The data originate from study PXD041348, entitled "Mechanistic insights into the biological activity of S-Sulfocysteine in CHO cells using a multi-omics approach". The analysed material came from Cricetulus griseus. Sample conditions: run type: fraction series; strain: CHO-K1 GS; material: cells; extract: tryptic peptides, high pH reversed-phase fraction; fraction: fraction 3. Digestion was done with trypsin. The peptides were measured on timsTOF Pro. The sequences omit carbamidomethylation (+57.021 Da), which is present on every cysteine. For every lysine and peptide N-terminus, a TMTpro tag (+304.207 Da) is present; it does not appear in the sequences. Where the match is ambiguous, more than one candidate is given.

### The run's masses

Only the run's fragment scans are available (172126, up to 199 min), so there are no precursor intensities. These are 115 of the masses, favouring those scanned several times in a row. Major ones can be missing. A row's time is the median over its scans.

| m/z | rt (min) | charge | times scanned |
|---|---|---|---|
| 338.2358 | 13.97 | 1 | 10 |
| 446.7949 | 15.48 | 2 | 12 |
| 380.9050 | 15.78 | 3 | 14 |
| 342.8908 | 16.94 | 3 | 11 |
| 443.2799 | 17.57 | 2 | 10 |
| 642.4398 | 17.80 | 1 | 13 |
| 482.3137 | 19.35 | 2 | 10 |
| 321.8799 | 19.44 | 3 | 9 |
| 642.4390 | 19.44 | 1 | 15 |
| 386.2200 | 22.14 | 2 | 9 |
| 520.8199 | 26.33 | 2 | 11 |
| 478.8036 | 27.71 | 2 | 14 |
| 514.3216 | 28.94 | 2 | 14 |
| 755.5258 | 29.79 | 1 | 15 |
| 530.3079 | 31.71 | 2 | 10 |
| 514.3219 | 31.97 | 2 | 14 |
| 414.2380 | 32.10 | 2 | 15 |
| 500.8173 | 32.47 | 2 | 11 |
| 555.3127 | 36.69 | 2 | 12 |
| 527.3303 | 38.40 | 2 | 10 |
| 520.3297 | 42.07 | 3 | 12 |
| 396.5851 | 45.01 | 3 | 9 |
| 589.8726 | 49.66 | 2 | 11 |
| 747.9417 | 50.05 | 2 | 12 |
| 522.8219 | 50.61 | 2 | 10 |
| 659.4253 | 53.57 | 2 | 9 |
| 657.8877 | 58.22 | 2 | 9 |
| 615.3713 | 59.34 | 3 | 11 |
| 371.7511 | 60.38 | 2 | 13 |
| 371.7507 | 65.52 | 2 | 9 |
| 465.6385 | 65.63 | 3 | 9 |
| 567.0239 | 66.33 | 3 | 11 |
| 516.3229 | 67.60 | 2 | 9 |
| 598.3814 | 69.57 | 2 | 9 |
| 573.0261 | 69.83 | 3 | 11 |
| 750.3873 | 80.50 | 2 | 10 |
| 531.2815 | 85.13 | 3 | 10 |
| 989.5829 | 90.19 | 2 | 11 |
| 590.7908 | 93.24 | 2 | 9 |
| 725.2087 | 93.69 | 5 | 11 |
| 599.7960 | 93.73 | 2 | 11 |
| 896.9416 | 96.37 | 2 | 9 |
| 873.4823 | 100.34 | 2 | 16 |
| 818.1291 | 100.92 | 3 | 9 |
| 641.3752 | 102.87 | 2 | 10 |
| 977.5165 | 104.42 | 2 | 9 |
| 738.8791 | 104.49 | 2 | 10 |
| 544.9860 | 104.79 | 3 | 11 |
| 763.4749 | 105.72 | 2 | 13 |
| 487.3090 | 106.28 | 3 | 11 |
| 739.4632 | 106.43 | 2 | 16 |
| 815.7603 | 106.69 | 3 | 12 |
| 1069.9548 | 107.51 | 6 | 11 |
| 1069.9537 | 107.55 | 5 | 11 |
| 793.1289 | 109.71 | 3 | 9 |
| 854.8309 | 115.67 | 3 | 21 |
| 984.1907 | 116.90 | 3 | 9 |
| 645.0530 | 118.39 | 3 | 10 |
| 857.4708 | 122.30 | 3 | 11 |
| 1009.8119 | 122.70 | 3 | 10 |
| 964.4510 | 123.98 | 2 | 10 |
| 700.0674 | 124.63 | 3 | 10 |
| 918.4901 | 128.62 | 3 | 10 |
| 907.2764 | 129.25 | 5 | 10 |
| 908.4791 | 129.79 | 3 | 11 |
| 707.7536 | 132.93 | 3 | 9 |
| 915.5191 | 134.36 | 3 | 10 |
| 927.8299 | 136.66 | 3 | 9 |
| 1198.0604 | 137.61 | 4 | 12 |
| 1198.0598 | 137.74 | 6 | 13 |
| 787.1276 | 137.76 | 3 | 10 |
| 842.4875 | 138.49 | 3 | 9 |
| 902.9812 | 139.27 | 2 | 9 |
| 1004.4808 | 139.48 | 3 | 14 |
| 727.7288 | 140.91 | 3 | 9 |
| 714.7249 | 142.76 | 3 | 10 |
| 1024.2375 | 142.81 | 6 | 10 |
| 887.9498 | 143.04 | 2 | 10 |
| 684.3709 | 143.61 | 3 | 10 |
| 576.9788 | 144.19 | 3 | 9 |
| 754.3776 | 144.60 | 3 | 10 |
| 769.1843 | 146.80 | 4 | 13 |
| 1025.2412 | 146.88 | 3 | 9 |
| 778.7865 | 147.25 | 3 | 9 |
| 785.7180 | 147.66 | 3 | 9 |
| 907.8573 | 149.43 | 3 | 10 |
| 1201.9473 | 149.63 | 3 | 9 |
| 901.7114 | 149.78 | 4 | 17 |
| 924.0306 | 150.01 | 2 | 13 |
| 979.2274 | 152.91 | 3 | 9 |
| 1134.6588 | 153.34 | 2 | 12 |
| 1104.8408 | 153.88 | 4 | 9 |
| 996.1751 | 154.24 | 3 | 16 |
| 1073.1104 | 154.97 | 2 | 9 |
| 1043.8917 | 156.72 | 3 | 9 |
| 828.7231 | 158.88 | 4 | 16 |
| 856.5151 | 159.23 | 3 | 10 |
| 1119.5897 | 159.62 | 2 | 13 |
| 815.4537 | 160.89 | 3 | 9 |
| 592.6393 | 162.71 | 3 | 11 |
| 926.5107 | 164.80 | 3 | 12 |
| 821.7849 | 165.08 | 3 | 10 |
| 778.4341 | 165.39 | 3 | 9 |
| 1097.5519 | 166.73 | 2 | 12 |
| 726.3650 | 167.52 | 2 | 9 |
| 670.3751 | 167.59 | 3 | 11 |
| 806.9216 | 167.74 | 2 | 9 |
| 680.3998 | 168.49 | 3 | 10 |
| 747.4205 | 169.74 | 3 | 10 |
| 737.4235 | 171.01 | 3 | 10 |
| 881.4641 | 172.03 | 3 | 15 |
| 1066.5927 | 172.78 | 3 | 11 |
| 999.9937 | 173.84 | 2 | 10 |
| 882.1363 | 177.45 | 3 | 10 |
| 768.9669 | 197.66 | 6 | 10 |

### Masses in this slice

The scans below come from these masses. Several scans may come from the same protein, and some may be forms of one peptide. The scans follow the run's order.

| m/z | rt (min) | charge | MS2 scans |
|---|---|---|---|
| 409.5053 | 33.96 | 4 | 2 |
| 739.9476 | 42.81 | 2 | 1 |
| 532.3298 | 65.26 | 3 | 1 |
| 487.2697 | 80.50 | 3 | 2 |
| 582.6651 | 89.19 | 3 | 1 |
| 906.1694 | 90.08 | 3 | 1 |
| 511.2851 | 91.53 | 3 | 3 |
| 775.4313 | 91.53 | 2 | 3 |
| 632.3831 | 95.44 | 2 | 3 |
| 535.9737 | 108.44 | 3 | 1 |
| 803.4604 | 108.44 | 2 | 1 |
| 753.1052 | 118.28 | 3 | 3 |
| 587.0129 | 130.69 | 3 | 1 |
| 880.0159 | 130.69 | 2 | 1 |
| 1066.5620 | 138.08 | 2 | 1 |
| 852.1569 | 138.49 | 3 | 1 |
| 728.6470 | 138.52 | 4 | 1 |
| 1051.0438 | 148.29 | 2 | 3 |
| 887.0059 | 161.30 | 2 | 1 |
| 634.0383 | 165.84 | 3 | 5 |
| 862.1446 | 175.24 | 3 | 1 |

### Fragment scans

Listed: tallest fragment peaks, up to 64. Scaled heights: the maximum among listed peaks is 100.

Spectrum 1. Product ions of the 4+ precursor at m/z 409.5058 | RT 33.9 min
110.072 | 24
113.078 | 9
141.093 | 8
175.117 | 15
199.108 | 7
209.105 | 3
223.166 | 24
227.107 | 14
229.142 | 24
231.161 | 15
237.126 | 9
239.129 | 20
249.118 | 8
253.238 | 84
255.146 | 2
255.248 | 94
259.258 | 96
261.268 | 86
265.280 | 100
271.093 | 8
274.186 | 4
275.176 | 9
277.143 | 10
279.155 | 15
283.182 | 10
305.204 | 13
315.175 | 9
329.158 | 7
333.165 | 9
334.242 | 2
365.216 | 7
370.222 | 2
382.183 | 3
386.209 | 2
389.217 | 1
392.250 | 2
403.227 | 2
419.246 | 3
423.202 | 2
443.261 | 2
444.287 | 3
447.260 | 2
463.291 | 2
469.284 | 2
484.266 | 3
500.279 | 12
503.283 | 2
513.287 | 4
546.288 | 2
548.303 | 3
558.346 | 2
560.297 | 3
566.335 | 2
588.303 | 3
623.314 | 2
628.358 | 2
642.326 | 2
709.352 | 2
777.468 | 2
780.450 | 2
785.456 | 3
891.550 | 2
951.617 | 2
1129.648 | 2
Interpreted peaks: 175.117 -> y1 +R, 274.186 -> y2 +V, 403.227 -> y3 +E, 500.279 -> y4 +P, 231.161 -> b1²⁺ +R
Interpretation: RNQKPEVR
Probability: 90%

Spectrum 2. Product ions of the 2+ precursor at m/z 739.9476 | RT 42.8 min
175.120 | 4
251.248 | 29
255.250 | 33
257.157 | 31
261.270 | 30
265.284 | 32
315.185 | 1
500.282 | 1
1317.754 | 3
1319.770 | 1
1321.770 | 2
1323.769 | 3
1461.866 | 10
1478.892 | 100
Interpreted peaks: 175.120 -> y1 +R, 500.282 -> y4 +PEV, 257.157 -> y2-NH3, 1478.892 -> parent
Interpretation: NQKPEVR
Probability: 90%

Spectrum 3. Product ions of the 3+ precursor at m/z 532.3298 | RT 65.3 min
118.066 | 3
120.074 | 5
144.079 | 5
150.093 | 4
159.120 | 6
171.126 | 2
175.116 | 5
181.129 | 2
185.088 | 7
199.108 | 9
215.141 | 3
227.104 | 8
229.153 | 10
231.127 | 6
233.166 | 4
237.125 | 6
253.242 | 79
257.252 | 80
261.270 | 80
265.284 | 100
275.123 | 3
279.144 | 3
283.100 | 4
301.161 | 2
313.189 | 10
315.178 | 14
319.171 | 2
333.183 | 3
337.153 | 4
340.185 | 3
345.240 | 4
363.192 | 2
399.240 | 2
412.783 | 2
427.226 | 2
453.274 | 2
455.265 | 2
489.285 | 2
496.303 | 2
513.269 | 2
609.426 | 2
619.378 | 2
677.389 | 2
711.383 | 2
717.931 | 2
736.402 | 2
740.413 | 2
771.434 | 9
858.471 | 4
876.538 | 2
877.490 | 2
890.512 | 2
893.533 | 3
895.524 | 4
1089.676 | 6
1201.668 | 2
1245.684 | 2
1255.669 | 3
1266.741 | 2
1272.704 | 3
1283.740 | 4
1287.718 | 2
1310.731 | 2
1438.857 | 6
Interpreted peaks: 175.116 -> y1 +R, 319.171 -> y3 +SG, 771.434 -> y7, 858.471 -> y8 +S, 412.783 -> b2²⁺ +KS, 301.161 -> y3-H2O
Interpretation: KSPEIISGR
Probability: 90%

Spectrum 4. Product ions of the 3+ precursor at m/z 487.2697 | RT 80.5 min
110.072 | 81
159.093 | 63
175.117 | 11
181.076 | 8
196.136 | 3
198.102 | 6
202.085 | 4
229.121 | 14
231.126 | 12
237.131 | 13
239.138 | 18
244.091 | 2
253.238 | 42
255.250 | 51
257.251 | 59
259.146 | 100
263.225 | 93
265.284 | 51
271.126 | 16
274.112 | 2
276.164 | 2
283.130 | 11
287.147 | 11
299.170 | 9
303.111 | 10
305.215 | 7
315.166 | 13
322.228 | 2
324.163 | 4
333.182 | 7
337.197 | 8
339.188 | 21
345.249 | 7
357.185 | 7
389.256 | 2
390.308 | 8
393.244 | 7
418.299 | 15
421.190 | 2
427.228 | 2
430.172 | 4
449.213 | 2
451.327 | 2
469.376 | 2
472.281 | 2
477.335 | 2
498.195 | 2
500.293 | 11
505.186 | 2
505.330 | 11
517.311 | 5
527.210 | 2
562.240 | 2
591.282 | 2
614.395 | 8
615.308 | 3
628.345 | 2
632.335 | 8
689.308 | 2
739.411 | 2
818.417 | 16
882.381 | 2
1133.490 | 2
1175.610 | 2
Interpreted peaks: 175.117 -> y1 +R, 276.164 -> y2 +T, 389.256 -> y3 +I, 517.311 -> y4 +Q, 632.335 -> y5 +D, 818.417 -> y6 +W, 418.299 -> b1 +L, 505.330 -> b2 +S, 615.308 -> y5-NH3, 390.308 -> a1, 477.335 -> a2, 614.395 -> a3, 430.172 -> int WDQ, 110.072 -> imm. H, 159.093 -> imm. W, 305.215 -> whole tag
Interpretation: LSHWDQITR
Probability: 95%

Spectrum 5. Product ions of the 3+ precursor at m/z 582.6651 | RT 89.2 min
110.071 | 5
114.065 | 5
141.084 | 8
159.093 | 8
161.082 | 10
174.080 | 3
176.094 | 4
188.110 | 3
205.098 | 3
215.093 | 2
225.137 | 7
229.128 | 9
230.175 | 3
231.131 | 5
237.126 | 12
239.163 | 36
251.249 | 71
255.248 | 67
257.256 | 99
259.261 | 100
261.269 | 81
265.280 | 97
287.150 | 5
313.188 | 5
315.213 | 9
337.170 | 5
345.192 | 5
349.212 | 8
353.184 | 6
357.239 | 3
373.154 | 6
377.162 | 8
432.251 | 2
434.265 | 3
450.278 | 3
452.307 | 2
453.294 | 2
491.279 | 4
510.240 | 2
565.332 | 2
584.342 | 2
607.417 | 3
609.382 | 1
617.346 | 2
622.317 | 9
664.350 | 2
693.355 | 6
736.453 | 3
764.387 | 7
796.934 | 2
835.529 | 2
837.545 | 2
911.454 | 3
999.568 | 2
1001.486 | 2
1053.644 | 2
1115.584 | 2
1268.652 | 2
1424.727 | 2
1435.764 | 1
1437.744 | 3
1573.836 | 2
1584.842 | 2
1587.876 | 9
Interpreted peaks: 607.417 -> y2 +KR, 736.453 -> y3 +E, 835.529 -> y4 +V, 1053.644 -> y6 +AF, 434.265 -> b1 +E, 491.279 -> b2 +G, 622.317 -> b3 +M, 693.355 -> b4 +A, 764.387 -> b5 +A, 911.454 -> b6 +F
Interpretation: EGMAAFVEKR
Probability: 90%

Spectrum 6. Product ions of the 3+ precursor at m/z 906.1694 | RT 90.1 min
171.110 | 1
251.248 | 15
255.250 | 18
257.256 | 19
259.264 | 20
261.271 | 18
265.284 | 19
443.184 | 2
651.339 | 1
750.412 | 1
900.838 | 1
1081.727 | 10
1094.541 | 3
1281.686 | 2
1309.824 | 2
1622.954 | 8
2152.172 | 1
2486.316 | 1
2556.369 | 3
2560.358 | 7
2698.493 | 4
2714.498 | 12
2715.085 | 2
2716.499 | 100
Interpreted peaks: 1081.727 -> y4, 1309.824 -> y6 +EV, 1622.954 -> y9 +PTD, 651.339 -> b3 +CVS, 750.412 -> b4 +V, 1094.541 -> b7 +QTD, 2716.499 -> parent
Interpretation: CVSVQTDPTDEVPTKK
Probability: 90%

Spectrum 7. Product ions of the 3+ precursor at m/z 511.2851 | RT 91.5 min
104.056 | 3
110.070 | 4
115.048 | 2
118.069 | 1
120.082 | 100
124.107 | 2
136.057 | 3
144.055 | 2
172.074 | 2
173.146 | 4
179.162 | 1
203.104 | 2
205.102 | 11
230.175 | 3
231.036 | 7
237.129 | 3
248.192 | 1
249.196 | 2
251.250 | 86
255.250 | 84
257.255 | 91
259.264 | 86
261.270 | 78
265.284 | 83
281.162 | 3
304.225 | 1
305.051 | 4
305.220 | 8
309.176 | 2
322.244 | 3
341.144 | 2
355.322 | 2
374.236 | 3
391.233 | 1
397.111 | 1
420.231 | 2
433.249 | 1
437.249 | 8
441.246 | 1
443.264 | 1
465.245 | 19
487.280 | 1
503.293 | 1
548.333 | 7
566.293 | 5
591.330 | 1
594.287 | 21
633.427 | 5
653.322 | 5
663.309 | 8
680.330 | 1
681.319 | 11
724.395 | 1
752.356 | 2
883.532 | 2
Interpreted peaks: 633.427 -> y3 +LS[Dehydrated]K, 465.245 -> b1 +C, 594.287 -> b2 +E, 681.319 -> b3 +S, 752.356 -> b4 +A, 663.309 -> b3-H2O, 437.249 -> a1, 566.293 -> a2, 653.322 -> a3, 120.082 -> imm. F
Interpretation: CESAFLS[Dehydrated]K
Probability: 55%
Also possible: another sequence or form, 45%

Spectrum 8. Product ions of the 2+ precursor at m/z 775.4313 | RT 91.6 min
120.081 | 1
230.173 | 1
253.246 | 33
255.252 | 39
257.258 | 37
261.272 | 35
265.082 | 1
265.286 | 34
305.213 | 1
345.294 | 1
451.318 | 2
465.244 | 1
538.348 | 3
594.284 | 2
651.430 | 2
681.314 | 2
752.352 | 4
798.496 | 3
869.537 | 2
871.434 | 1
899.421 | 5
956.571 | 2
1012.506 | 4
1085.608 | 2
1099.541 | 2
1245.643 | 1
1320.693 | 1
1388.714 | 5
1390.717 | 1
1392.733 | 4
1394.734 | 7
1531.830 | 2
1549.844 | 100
Interpreted peaks: 451.318 -> y1 +K, 538.348 -> y2 +S, 651.430 -> y3 +L, 798.496 -> y4 +F, 869.537 -> y5 +A, 956.571 -> y6 +S, 1085.608 -> y7 +E, 465.244 -> b1 +C, 594.284 -> b2 +E, 681.314 -> b3 +S, 752.352 -> b4 +A, 899.421 -> b5 +F, 1012.506 -> b6 +L, 1099.541 -> b7 +S, 1549.844 -> parent, 120.081 -> imm. F, 305.213 -> whole tag
Interpretation: CESAFLSK
Probability: 90%

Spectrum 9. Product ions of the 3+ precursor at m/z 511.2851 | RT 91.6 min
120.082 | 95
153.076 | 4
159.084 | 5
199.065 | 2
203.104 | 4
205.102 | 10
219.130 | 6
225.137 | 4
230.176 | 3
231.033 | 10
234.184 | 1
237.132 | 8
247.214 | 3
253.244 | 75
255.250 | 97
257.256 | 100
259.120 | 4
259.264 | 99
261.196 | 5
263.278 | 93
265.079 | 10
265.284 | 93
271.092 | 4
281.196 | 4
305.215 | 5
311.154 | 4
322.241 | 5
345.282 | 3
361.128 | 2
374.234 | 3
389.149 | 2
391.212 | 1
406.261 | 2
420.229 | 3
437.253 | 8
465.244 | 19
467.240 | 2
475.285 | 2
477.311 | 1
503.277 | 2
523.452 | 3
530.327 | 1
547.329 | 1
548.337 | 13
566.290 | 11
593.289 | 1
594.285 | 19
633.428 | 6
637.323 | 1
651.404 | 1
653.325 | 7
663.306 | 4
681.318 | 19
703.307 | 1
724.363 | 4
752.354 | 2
Interpreted peaks: 633.428 -> y3 +LS[Dehydrated]K, 465.244 -> b1 +C, 594.285 -> b2 +E, 681.318 -> b3 +S, 752.354 -> b4 +A, 663.306 -> b3-H2O, 437.253 -> a1, 566.290 -> a2, 653.325 -> a3, 724.363 -> a4, 120.082 -> imm. F, 305.215 -> whole tag
Interpretation: CESAFLS[Dehydrated]K
Probability: 50%
Also possible: another sequence or form, 50%

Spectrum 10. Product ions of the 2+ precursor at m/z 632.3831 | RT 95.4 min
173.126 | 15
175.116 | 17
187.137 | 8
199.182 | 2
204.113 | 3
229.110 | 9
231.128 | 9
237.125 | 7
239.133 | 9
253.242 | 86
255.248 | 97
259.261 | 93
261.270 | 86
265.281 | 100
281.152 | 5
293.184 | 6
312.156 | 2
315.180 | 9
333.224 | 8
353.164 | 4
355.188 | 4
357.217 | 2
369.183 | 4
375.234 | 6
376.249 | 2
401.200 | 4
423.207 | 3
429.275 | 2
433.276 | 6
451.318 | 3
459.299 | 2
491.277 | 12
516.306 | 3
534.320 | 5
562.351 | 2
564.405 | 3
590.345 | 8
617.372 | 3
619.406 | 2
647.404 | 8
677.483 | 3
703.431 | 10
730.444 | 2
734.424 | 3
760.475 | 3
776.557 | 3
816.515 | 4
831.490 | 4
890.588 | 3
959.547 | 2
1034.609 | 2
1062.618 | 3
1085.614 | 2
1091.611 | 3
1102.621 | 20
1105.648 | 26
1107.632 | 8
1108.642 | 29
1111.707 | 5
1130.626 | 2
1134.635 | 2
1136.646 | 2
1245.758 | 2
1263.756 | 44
Interpreted peaks: 175.116 -> y1 +R, 375.234 -> y3 +SI, 730.444 -> y6 +ILE, 831.490 -> y7 +T, 433.276 -> b1 +Q, 534.320 -> b2 +T, 647.404 -> b3 +I, 357.217 -> y6-NH3²⁺, 516.306 -> b2-H2O, 619.406 -> a3, 1263.756 -> parent
Interpretation: QTILESIR
Probability: 90%

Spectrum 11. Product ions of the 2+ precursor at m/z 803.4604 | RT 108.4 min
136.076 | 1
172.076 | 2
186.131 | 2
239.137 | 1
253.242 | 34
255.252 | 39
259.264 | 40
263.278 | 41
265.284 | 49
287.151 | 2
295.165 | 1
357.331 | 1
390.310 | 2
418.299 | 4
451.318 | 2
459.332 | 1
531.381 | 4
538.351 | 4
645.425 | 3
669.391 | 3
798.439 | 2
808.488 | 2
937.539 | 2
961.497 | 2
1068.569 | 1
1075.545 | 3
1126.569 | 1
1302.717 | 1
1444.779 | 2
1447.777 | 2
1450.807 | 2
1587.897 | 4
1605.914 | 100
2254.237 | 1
Interpreted peaks: 451.318 -> y1 +K, 538.351 -> y2 +S, 669.391 -> y3 +M, 798.439 -> y4 +E, 961.497 -> y5 +Y, 1075.545 -> y6 +N, 418.299 -> b1 +L, 531.381 -> b2 +I, 645.425 -> b3 +N, 808.488 -> b4 +Y, 937.539 -> b5 +E, 1068.569 -> b6 +M, 1605.914 -> parent, 136.076 -> imm. Y
Interpretation: LINYEMSK
Probability: 90%

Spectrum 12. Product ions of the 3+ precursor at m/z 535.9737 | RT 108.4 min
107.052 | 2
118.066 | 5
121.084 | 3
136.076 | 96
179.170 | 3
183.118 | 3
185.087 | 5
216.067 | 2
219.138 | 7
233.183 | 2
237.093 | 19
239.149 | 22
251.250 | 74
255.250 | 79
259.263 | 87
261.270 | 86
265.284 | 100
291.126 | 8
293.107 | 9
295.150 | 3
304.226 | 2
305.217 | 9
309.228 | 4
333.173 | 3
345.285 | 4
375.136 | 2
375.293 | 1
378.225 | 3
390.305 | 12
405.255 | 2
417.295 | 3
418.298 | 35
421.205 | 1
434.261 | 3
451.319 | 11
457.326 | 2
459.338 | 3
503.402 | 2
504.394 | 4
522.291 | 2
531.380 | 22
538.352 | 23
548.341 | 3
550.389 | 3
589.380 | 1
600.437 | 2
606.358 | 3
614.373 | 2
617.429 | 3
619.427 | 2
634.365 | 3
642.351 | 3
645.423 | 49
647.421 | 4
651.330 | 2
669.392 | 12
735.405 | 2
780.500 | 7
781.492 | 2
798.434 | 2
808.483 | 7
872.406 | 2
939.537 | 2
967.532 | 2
The same neutral mass as scan 11, at another charge and at about the same time. Shared peaks include that scan's b1, b2, b3, b4, y1, y2, y3 and y4.
Interpreted peaks: 451.319 -> y1 +K, 538.352 -> y2 +S, 669.392 -> y3 +M, 798.434 -> y4 +E, 418.298 -> b1 +L, 531.380 -> b2 +I, 645.423 -> b3 +N, 808.483 -> b4 +Y, 390.305 -> a1, 617.429 -> a3, 136.076 -> imm. Y
Interpretation: LINYEMSK
Probability: 99%

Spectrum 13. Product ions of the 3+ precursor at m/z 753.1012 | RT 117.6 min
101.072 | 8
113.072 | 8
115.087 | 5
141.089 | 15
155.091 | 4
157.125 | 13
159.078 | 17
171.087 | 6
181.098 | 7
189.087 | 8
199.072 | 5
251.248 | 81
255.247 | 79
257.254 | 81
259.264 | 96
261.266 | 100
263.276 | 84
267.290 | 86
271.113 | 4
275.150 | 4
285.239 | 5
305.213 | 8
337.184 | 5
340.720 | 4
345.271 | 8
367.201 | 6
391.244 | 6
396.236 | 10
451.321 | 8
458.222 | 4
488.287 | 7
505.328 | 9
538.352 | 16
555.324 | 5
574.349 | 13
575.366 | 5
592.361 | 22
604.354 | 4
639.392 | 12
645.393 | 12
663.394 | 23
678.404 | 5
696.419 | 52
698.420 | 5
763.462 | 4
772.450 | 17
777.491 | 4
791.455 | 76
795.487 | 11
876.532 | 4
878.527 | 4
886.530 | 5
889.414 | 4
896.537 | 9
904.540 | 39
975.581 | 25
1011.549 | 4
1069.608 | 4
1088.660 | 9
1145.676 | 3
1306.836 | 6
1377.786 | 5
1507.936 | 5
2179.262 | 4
Interpreted peaks: 451.321 -> y1 +K, 538.352 -> y2 +S, 639.392 -> y3 +T, 696.419 -> y4 +G, 795.487 -> y5 +V, 896.537 -> y6 +T, 1011.549 -> y7 +D, 505.328 -> b2 +SL, 592.361 -> b3 +S, 663.394 -> b4 +A, 791.455 -> b5 +Q, 904.540 -> b6 +L, 975.581 -> b7 +A, 1088.660 -> b8 +L, 1145.676 -> b9 +G, 678.404 -> y4-H2O, 777.491 -> y5-H2O, 878.527 -> y6-H2O, 574.349 -> b3-H2O, 645.393 -> b4-H2O, 886.530 -> b6-H2O, 763.462 -> a5, 101.072 -> imm. Q, 305.213 -> whole tag
Interpretation: SLSAQLALGTDTVGTSK
Probability: 99%

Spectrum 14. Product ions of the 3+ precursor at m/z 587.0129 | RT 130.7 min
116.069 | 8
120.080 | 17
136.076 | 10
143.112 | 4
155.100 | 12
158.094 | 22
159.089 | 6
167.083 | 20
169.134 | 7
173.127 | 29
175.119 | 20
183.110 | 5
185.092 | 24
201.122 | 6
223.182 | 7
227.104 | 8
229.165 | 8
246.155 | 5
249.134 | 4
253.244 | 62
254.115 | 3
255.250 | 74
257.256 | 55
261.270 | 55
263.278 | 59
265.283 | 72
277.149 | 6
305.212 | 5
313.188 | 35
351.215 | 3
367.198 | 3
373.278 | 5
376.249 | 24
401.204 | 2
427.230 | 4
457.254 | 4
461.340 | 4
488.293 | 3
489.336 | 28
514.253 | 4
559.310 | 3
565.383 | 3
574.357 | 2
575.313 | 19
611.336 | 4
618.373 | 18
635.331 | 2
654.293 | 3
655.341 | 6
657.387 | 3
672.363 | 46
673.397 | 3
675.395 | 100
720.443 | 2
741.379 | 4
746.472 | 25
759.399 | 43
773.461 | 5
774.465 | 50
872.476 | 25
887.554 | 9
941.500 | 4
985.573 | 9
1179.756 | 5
Interpreted peaks: 175.119 -> y1 +R, 246.155 -> y2 +A, 575.313 -> y5 +SLE, 672.363 -> y6 +P, 759.399 -> y7 +S, 872.476 -> y8 +L, 985.573 -> y9 +I, 376.249 -> b1 +A, 489.336 -> b2 +L, 618.373 -> b3 +E, 675.395 -> b4 +G, 774.465 -> b5 +V, 887.554 -> b6 +I, 158.094 -> y1-NH3, 655.341 -> y6-NH3, 741.379 -> y7-H2O, 657.387 -> b4-H2O, 461.340 -> a2, 746.472 -> a5, 401.204 -> int SLEA, 305.212 -> whole tag
Interpretation: ALEGVILSPSLEAR
Probability: 99%

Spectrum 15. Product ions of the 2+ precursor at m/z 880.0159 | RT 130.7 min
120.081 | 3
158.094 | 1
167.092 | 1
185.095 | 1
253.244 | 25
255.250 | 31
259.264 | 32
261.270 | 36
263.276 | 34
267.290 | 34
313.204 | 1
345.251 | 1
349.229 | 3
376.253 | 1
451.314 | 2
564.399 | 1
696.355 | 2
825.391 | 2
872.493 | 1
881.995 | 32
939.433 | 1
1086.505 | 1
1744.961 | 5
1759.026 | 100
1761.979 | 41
Interpreted peaks: 872.493 -> y8, 376.253 -> b1 +A, 158.094 -> y1-NH3, 1759.026 -> parent
Interpretation: ALEGVILSPSLEAR
Probability: 60%
Also possible: another sequence or form, 40%

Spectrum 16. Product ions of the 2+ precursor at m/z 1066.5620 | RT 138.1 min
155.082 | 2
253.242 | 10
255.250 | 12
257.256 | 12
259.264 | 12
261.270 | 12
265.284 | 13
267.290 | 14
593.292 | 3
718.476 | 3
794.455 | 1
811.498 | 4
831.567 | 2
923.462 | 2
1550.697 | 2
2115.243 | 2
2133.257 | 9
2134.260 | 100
Interpreted peaks: 593.292 -> y6, 811.498 -> b5
Interpretation: QAPPLPTGLSASDPGTATF
Probability: 60%
Also possible: another sequence or form, 40%

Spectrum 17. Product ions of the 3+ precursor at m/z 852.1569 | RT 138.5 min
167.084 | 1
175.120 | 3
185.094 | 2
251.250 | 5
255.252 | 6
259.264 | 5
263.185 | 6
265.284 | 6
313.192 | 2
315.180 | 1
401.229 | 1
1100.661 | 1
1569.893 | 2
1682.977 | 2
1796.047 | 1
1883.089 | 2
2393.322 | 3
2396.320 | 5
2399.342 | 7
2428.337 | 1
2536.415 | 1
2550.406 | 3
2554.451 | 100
Compared with scan 14, this peptide measures about 795.43 Da heavier. The peaks in common include that scan's y1. Moved by the same mass: that scan's b5 to 1569.893 (b12 here), b6 to 1682.977 (b13 here).
Interpreted peaks: 175.120 -> y1 +R, 1569.893 -> b12, 1682.977 -> b13 +I, 1796.047 -> b14 +L, 1883.089 -> b15 +S, 2554.451 -> parent
Interpretation: LVSRPQDALEGVILSPSLEAR
Probability: 90%

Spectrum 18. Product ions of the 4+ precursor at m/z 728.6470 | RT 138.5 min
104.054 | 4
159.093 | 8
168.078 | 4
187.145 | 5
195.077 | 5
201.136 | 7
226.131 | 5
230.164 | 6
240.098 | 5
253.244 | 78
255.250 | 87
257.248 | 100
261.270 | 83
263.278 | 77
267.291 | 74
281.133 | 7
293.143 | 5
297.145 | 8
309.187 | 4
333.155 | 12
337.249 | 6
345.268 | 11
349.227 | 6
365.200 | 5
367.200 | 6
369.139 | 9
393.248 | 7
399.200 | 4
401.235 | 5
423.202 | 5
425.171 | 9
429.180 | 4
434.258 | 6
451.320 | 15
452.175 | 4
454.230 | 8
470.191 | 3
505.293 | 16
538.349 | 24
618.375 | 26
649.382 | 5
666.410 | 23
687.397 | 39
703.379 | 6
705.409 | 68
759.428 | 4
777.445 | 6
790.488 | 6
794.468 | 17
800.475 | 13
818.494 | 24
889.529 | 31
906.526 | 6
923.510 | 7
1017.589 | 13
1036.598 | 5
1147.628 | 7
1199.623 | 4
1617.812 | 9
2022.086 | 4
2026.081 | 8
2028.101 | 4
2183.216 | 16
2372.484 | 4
Interpreted peaks: 451.320 -> y1 +K, 538.349 -> y2 +S, 666.410 -> y3 +Q, 794.468 -> y4 +Q, 923.510 -> y5 +E, 1036.598 -> y6 +L, 434.258 -> b1 +E, 505.293 -> b2 +A, 618.375 -> b3 +L, 705.409 -> b4 +S, 818.494 -> b5 +L, 889.529 -> b6 +A, 1017.589 -> b7 +Q, 649.382 -> y3-NH3, 777.445 -> y4-NH3, 1147.628 -> y7-NH3, 687.397 -> b4-H2O, 800.475 -> b5-H2O, 1617.812 -> b12-NH3, 104.054 -> imm. M
Interpretation: EALSLAQMQEQTLQLEQQSK
Probability: 99%

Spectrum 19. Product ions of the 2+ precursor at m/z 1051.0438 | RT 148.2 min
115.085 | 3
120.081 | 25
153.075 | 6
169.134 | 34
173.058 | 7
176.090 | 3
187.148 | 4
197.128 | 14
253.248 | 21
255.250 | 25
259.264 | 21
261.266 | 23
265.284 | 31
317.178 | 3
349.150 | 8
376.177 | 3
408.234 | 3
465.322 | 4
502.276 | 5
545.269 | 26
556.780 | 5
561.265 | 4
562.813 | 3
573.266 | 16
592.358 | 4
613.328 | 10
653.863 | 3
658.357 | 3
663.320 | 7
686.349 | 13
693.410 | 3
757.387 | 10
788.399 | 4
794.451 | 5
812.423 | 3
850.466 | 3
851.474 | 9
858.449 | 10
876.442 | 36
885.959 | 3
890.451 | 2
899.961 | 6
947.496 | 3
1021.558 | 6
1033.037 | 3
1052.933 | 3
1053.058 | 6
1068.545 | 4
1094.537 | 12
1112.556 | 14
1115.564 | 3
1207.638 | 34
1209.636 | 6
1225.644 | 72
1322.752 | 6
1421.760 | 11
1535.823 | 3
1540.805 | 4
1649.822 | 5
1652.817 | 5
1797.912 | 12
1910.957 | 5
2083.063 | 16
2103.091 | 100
Interpreted peaks: 876.442 -> y9, 592.358 -> b3 +SSL, 693.410 -> b4 +T, 794.451 -> b5 +T, 851.474 -> b6 +G, 1112.556 -> b8 +CT, 1225.644 -> b9 +L, 1421.760 -> b11 +PV, 1797.912 -> b15, 1910.957 -> b16 +L, 858.449 -> y9-H2O, 1094.537 -> b8-H2O, 1207.638 -> b9-H2O, 573.266 -> int PVDGGF, 120.081 -> imm. F
Interpretation: SSLTTGCTLPVDGGFLAT
Probability: 99%

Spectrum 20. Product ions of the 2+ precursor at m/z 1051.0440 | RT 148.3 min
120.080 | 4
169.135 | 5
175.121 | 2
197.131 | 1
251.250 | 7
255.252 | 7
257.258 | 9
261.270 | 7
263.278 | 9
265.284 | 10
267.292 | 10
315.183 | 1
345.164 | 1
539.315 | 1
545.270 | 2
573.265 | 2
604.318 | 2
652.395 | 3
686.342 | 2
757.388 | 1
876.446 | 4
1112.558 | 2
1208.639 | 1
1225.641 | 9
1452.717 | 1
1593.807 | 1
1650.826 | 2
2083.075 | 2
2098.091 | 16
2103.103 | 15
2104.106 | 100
The same precursor as scan 19 and at about the same time. Shared peaks include that scan's b8, b9 and y9.
Interpreted peaks: 876.446 -> y9, 1112.558 -> b8, 1225.641 -> b9 +L, 1593.807 -> b13, 1650.826 -> b14 +G, 120.080 -> imm. F
Interpretation: SSLTTGCTLPVDGGFLAT
Probability: 60%
Also possible: another sequence or form, 40%

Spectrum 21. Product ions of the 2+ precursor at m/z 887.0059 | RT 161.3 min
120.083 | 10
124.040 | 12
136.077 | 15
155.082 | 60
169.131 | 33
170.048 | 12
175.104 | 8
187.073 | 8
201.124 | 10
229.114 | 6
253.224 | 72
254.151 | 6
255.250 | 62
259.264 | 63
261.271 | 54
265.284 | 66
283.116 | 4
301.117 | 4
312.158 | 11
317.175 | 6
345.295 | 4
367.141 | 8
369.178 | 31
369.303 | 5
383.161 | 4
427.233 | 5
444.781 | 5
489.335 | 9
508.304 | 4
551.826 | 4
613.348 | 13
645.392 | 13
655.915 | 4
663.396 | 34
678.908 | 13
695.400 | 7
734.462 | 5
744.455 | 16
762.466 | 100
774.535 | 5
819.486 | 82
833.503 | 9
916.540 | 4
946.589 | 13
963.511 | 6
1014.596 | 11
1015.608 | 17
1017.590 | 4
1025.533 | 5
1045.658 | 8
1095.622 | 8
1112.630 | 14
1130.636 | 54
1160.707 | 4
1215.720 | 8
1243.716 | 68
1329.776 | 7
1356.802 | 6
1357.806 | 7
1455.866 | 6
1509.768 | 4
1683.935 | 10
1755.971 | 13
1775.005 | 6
Interpreted peaks: 489.335 -> b2 +AL, 663.396 -> b4 +SS, 762.466 -> b5 +V, 819.486 -> b6 +G, 916.540 -> b7 +P, 1015.608 -> b8 +V, 1130.636 -> b9 +D, 1243.716 -> b10 +L, 1356.802 -> b11 +L, 1455.866 -> b12 +V, 187.073 -> y2-NH3, 301.117 -> y3-NH3, 645.392 -> b4-H2O, 744.455 -> b5-H2O, 1112.630 -> b9-H2O, 1215.720 -> a10, 254.151 -> int VGP, 369.178 -> int GPVD, 1357.806 -> b11+i
Interpretation: ALSSVGPVDLLVNNA
Probability: 99%

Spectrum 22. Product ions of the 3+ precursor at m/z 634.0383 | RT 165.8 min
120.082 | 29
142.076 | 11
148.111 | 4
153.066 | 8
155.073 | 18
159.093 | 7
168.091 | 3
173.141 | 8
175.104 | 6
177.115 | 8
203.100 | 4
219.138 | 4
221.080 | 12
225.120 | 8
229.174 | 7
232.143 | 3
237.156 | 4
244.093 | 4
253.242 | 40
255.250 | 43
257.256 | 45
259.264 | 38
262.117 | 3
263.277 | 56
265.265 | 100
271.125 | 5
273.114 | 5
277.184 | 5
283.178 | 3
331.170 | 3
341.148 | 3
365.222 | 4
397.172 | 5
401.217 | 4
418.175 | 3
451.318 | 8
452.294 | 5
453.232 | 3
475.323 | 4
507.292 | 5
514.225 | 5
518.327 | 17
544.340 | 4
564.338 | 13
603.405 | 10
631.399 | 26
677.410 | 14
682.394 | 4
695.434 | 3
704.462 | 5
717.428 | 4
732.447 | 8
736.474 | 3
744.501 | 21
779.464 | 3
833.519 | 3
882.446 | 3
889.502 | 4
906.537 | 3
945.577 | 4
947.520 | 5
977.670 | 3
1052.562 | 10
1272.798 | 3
Interpreted peaks: no assignments
Interpretation: no peptide assigned

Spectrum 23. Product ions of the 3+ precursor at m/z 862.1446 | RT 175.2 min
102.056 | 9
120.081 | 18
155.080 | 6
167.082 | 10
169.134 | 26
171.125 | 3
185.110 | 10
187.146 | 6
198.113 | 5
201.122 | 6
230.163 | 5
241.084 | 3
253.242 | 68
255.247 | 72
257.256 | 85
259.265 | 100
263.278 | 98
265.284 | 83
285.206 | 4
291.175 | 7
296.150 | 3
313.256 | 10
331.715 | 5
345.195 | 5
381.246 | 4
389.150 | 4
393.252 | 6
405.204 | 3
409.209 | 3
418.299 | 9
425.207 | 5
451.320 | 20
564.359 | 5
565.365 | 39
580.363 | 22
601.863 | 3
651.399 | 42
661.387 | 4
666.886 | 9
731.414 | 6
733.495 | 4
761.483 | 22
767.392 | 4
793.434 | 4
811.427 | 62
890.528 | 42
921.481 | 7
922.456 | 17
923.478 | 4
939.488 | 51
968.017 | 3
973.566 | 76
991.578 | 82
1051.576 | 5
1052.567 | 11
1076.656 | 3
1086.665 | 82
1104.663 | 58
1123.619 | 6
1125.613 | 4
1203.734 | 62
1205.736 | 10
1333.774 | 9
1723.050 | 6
Interpreted peaks: 451.320 -> y1 +K, 580.363 -> y2 +E, 651.399 -> y3 +A, 811.427 -> y4 +C, 939.488 -> y5 +Q, 1052.567 -> y6 +I, 1123.619 -> y7 +A, 418.299 -> b1 +I, 565.365 -> b2 +F, 761.483 -> b4 +PV, 890.528 -> b5 +E, 991.578 -> b6 +T, 1104.663 -> b7 +L, 1203.734 -> b8 +V, 921.481 -> y5-H2O, 922.456 -> y5-NH3, 973.566 -> b6-H2O, 1086.665 -> b7-H2O, 733.495 -> a4, 102.056 -> imm. E, 120.081 -> imm. F
Interpretation: IFPVETLVEEAIQCAEK
Probability: 99%

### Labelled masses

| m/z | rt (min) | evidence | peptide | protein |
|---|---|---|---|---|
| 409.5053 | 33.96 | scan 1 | RNQKPEVR | Rpl24 |
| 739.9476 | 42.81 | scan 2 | NQKPEVR | Rpl24 |
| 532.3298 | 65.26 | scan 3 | KSPEIISGR | Mitochondrial pyruvate carrier (G3IF36) |
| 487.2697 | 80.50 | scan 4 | LSHWDQITR | Echs1 |
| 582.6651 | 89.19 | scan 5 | EGMAAFVEKR | Echs1 |
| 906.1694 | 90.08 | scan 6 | CVSVQTDPTDEVPTKK | Son |
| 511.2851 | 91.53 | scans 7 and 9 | CESAFLS[Dehydrated]K (uncertain) | Rpl24, if the peptide is right |
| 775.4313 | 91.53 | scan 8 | CESAFLSK | Rpl24 |
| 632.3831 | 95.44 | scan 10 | QTILESIR | ATPase family AAA domain-containing protein 3A (A0A061IE58) |
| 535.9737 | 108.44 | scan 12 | LINYEMSK | Mitochondrial pyruvate carrier (G3IF36) |
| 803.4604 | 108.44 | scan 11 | LINYEMSK | Mitochondrial pyruvate carrier (G3IF36) |
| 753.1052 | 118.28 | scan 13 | SLSAQLALGTDTVGTSK | Son |
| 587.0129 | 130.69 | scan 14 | ALEGVILSPSLEAR | ATPase family AAA domain-containing protein 3A (A0A061IE58) |
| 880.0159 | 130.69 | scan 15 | ALEGVILSPSLEAR (uncertain) | ATPase family AAA domain-containing protein 3A (A0A061IE58), if the peptide is right |
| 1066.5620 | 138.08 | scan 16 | QAPPLPTGLSASDPGTATF (uncertain) | Nuclear factor 1 (G3HCY4), if the peptide is right |
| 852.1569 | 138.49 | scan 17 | LVSRPQDALEGVILSPSLEAR | ATPase family AAA domain-containing protein 3A (A0A061IE58) |
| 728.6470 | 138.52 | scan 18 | EALSLAQMQEQTLQLEQQSK | ATPase family AAA domain-containing protein 3A (A0A061IE58) |
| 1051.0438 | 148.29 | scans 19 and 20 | SSLTTGCTLPVDGGFLAT | Dcxr |
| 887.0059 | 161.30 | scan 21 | ALSSVGPVDLLVNNA | Dcxr |
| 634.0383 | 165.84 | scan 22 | unlabelled | - |
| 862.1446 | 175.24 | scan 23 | IFPVETLVEEAIQCAEK | Echs1 |

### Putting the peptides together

- Scans 1, 2 and 8: 3 peptides of Large ribosomal subunit protein eL24 (Rpl24, A0A8C2M7D0). These scans cover residues 36-43 and 94-101 of its 157 residues. Scans 7 and 9 may belong here too.
- Scans 3, 11 and 12: 2 peptides of Mitochondrial pyruvate carrier (LOC100772695, G3IF36). These scans cover residues 46-54 and 98-105 of its 109 residues.
- Scans 4, 5 and 23: 3 peptides of Enoyl-CoA hydratase, mitochondrial (Echs1, A0A9J7FPH4). These scans cover residues 117-125, 212-228 and 274-283 of its 290 residues.
- Scans 6 and 13: 2 peptides of Protein SON isoform X2 (Son, A0A9J7JPR0). These scans cover residues 92-107 and 1617-1633 of its 2480 residues.
- Scans 10, 14, 17 and 18: 4 peptides of ATPase family AAA domain-containing protein 3A (H671_2g6122, A0A061IE58). These scans cover residues 73-92, 229-236 and 316-336 of its 596 residues. Scan 15 may belong here too.
- Scans 19 and 21: 2 peptides of L-xylulose reductase (Dcxr, G3GXD0). These scans cover residues 70-84 and 227-244 of its 244 residues. Scan 20 may belong here too.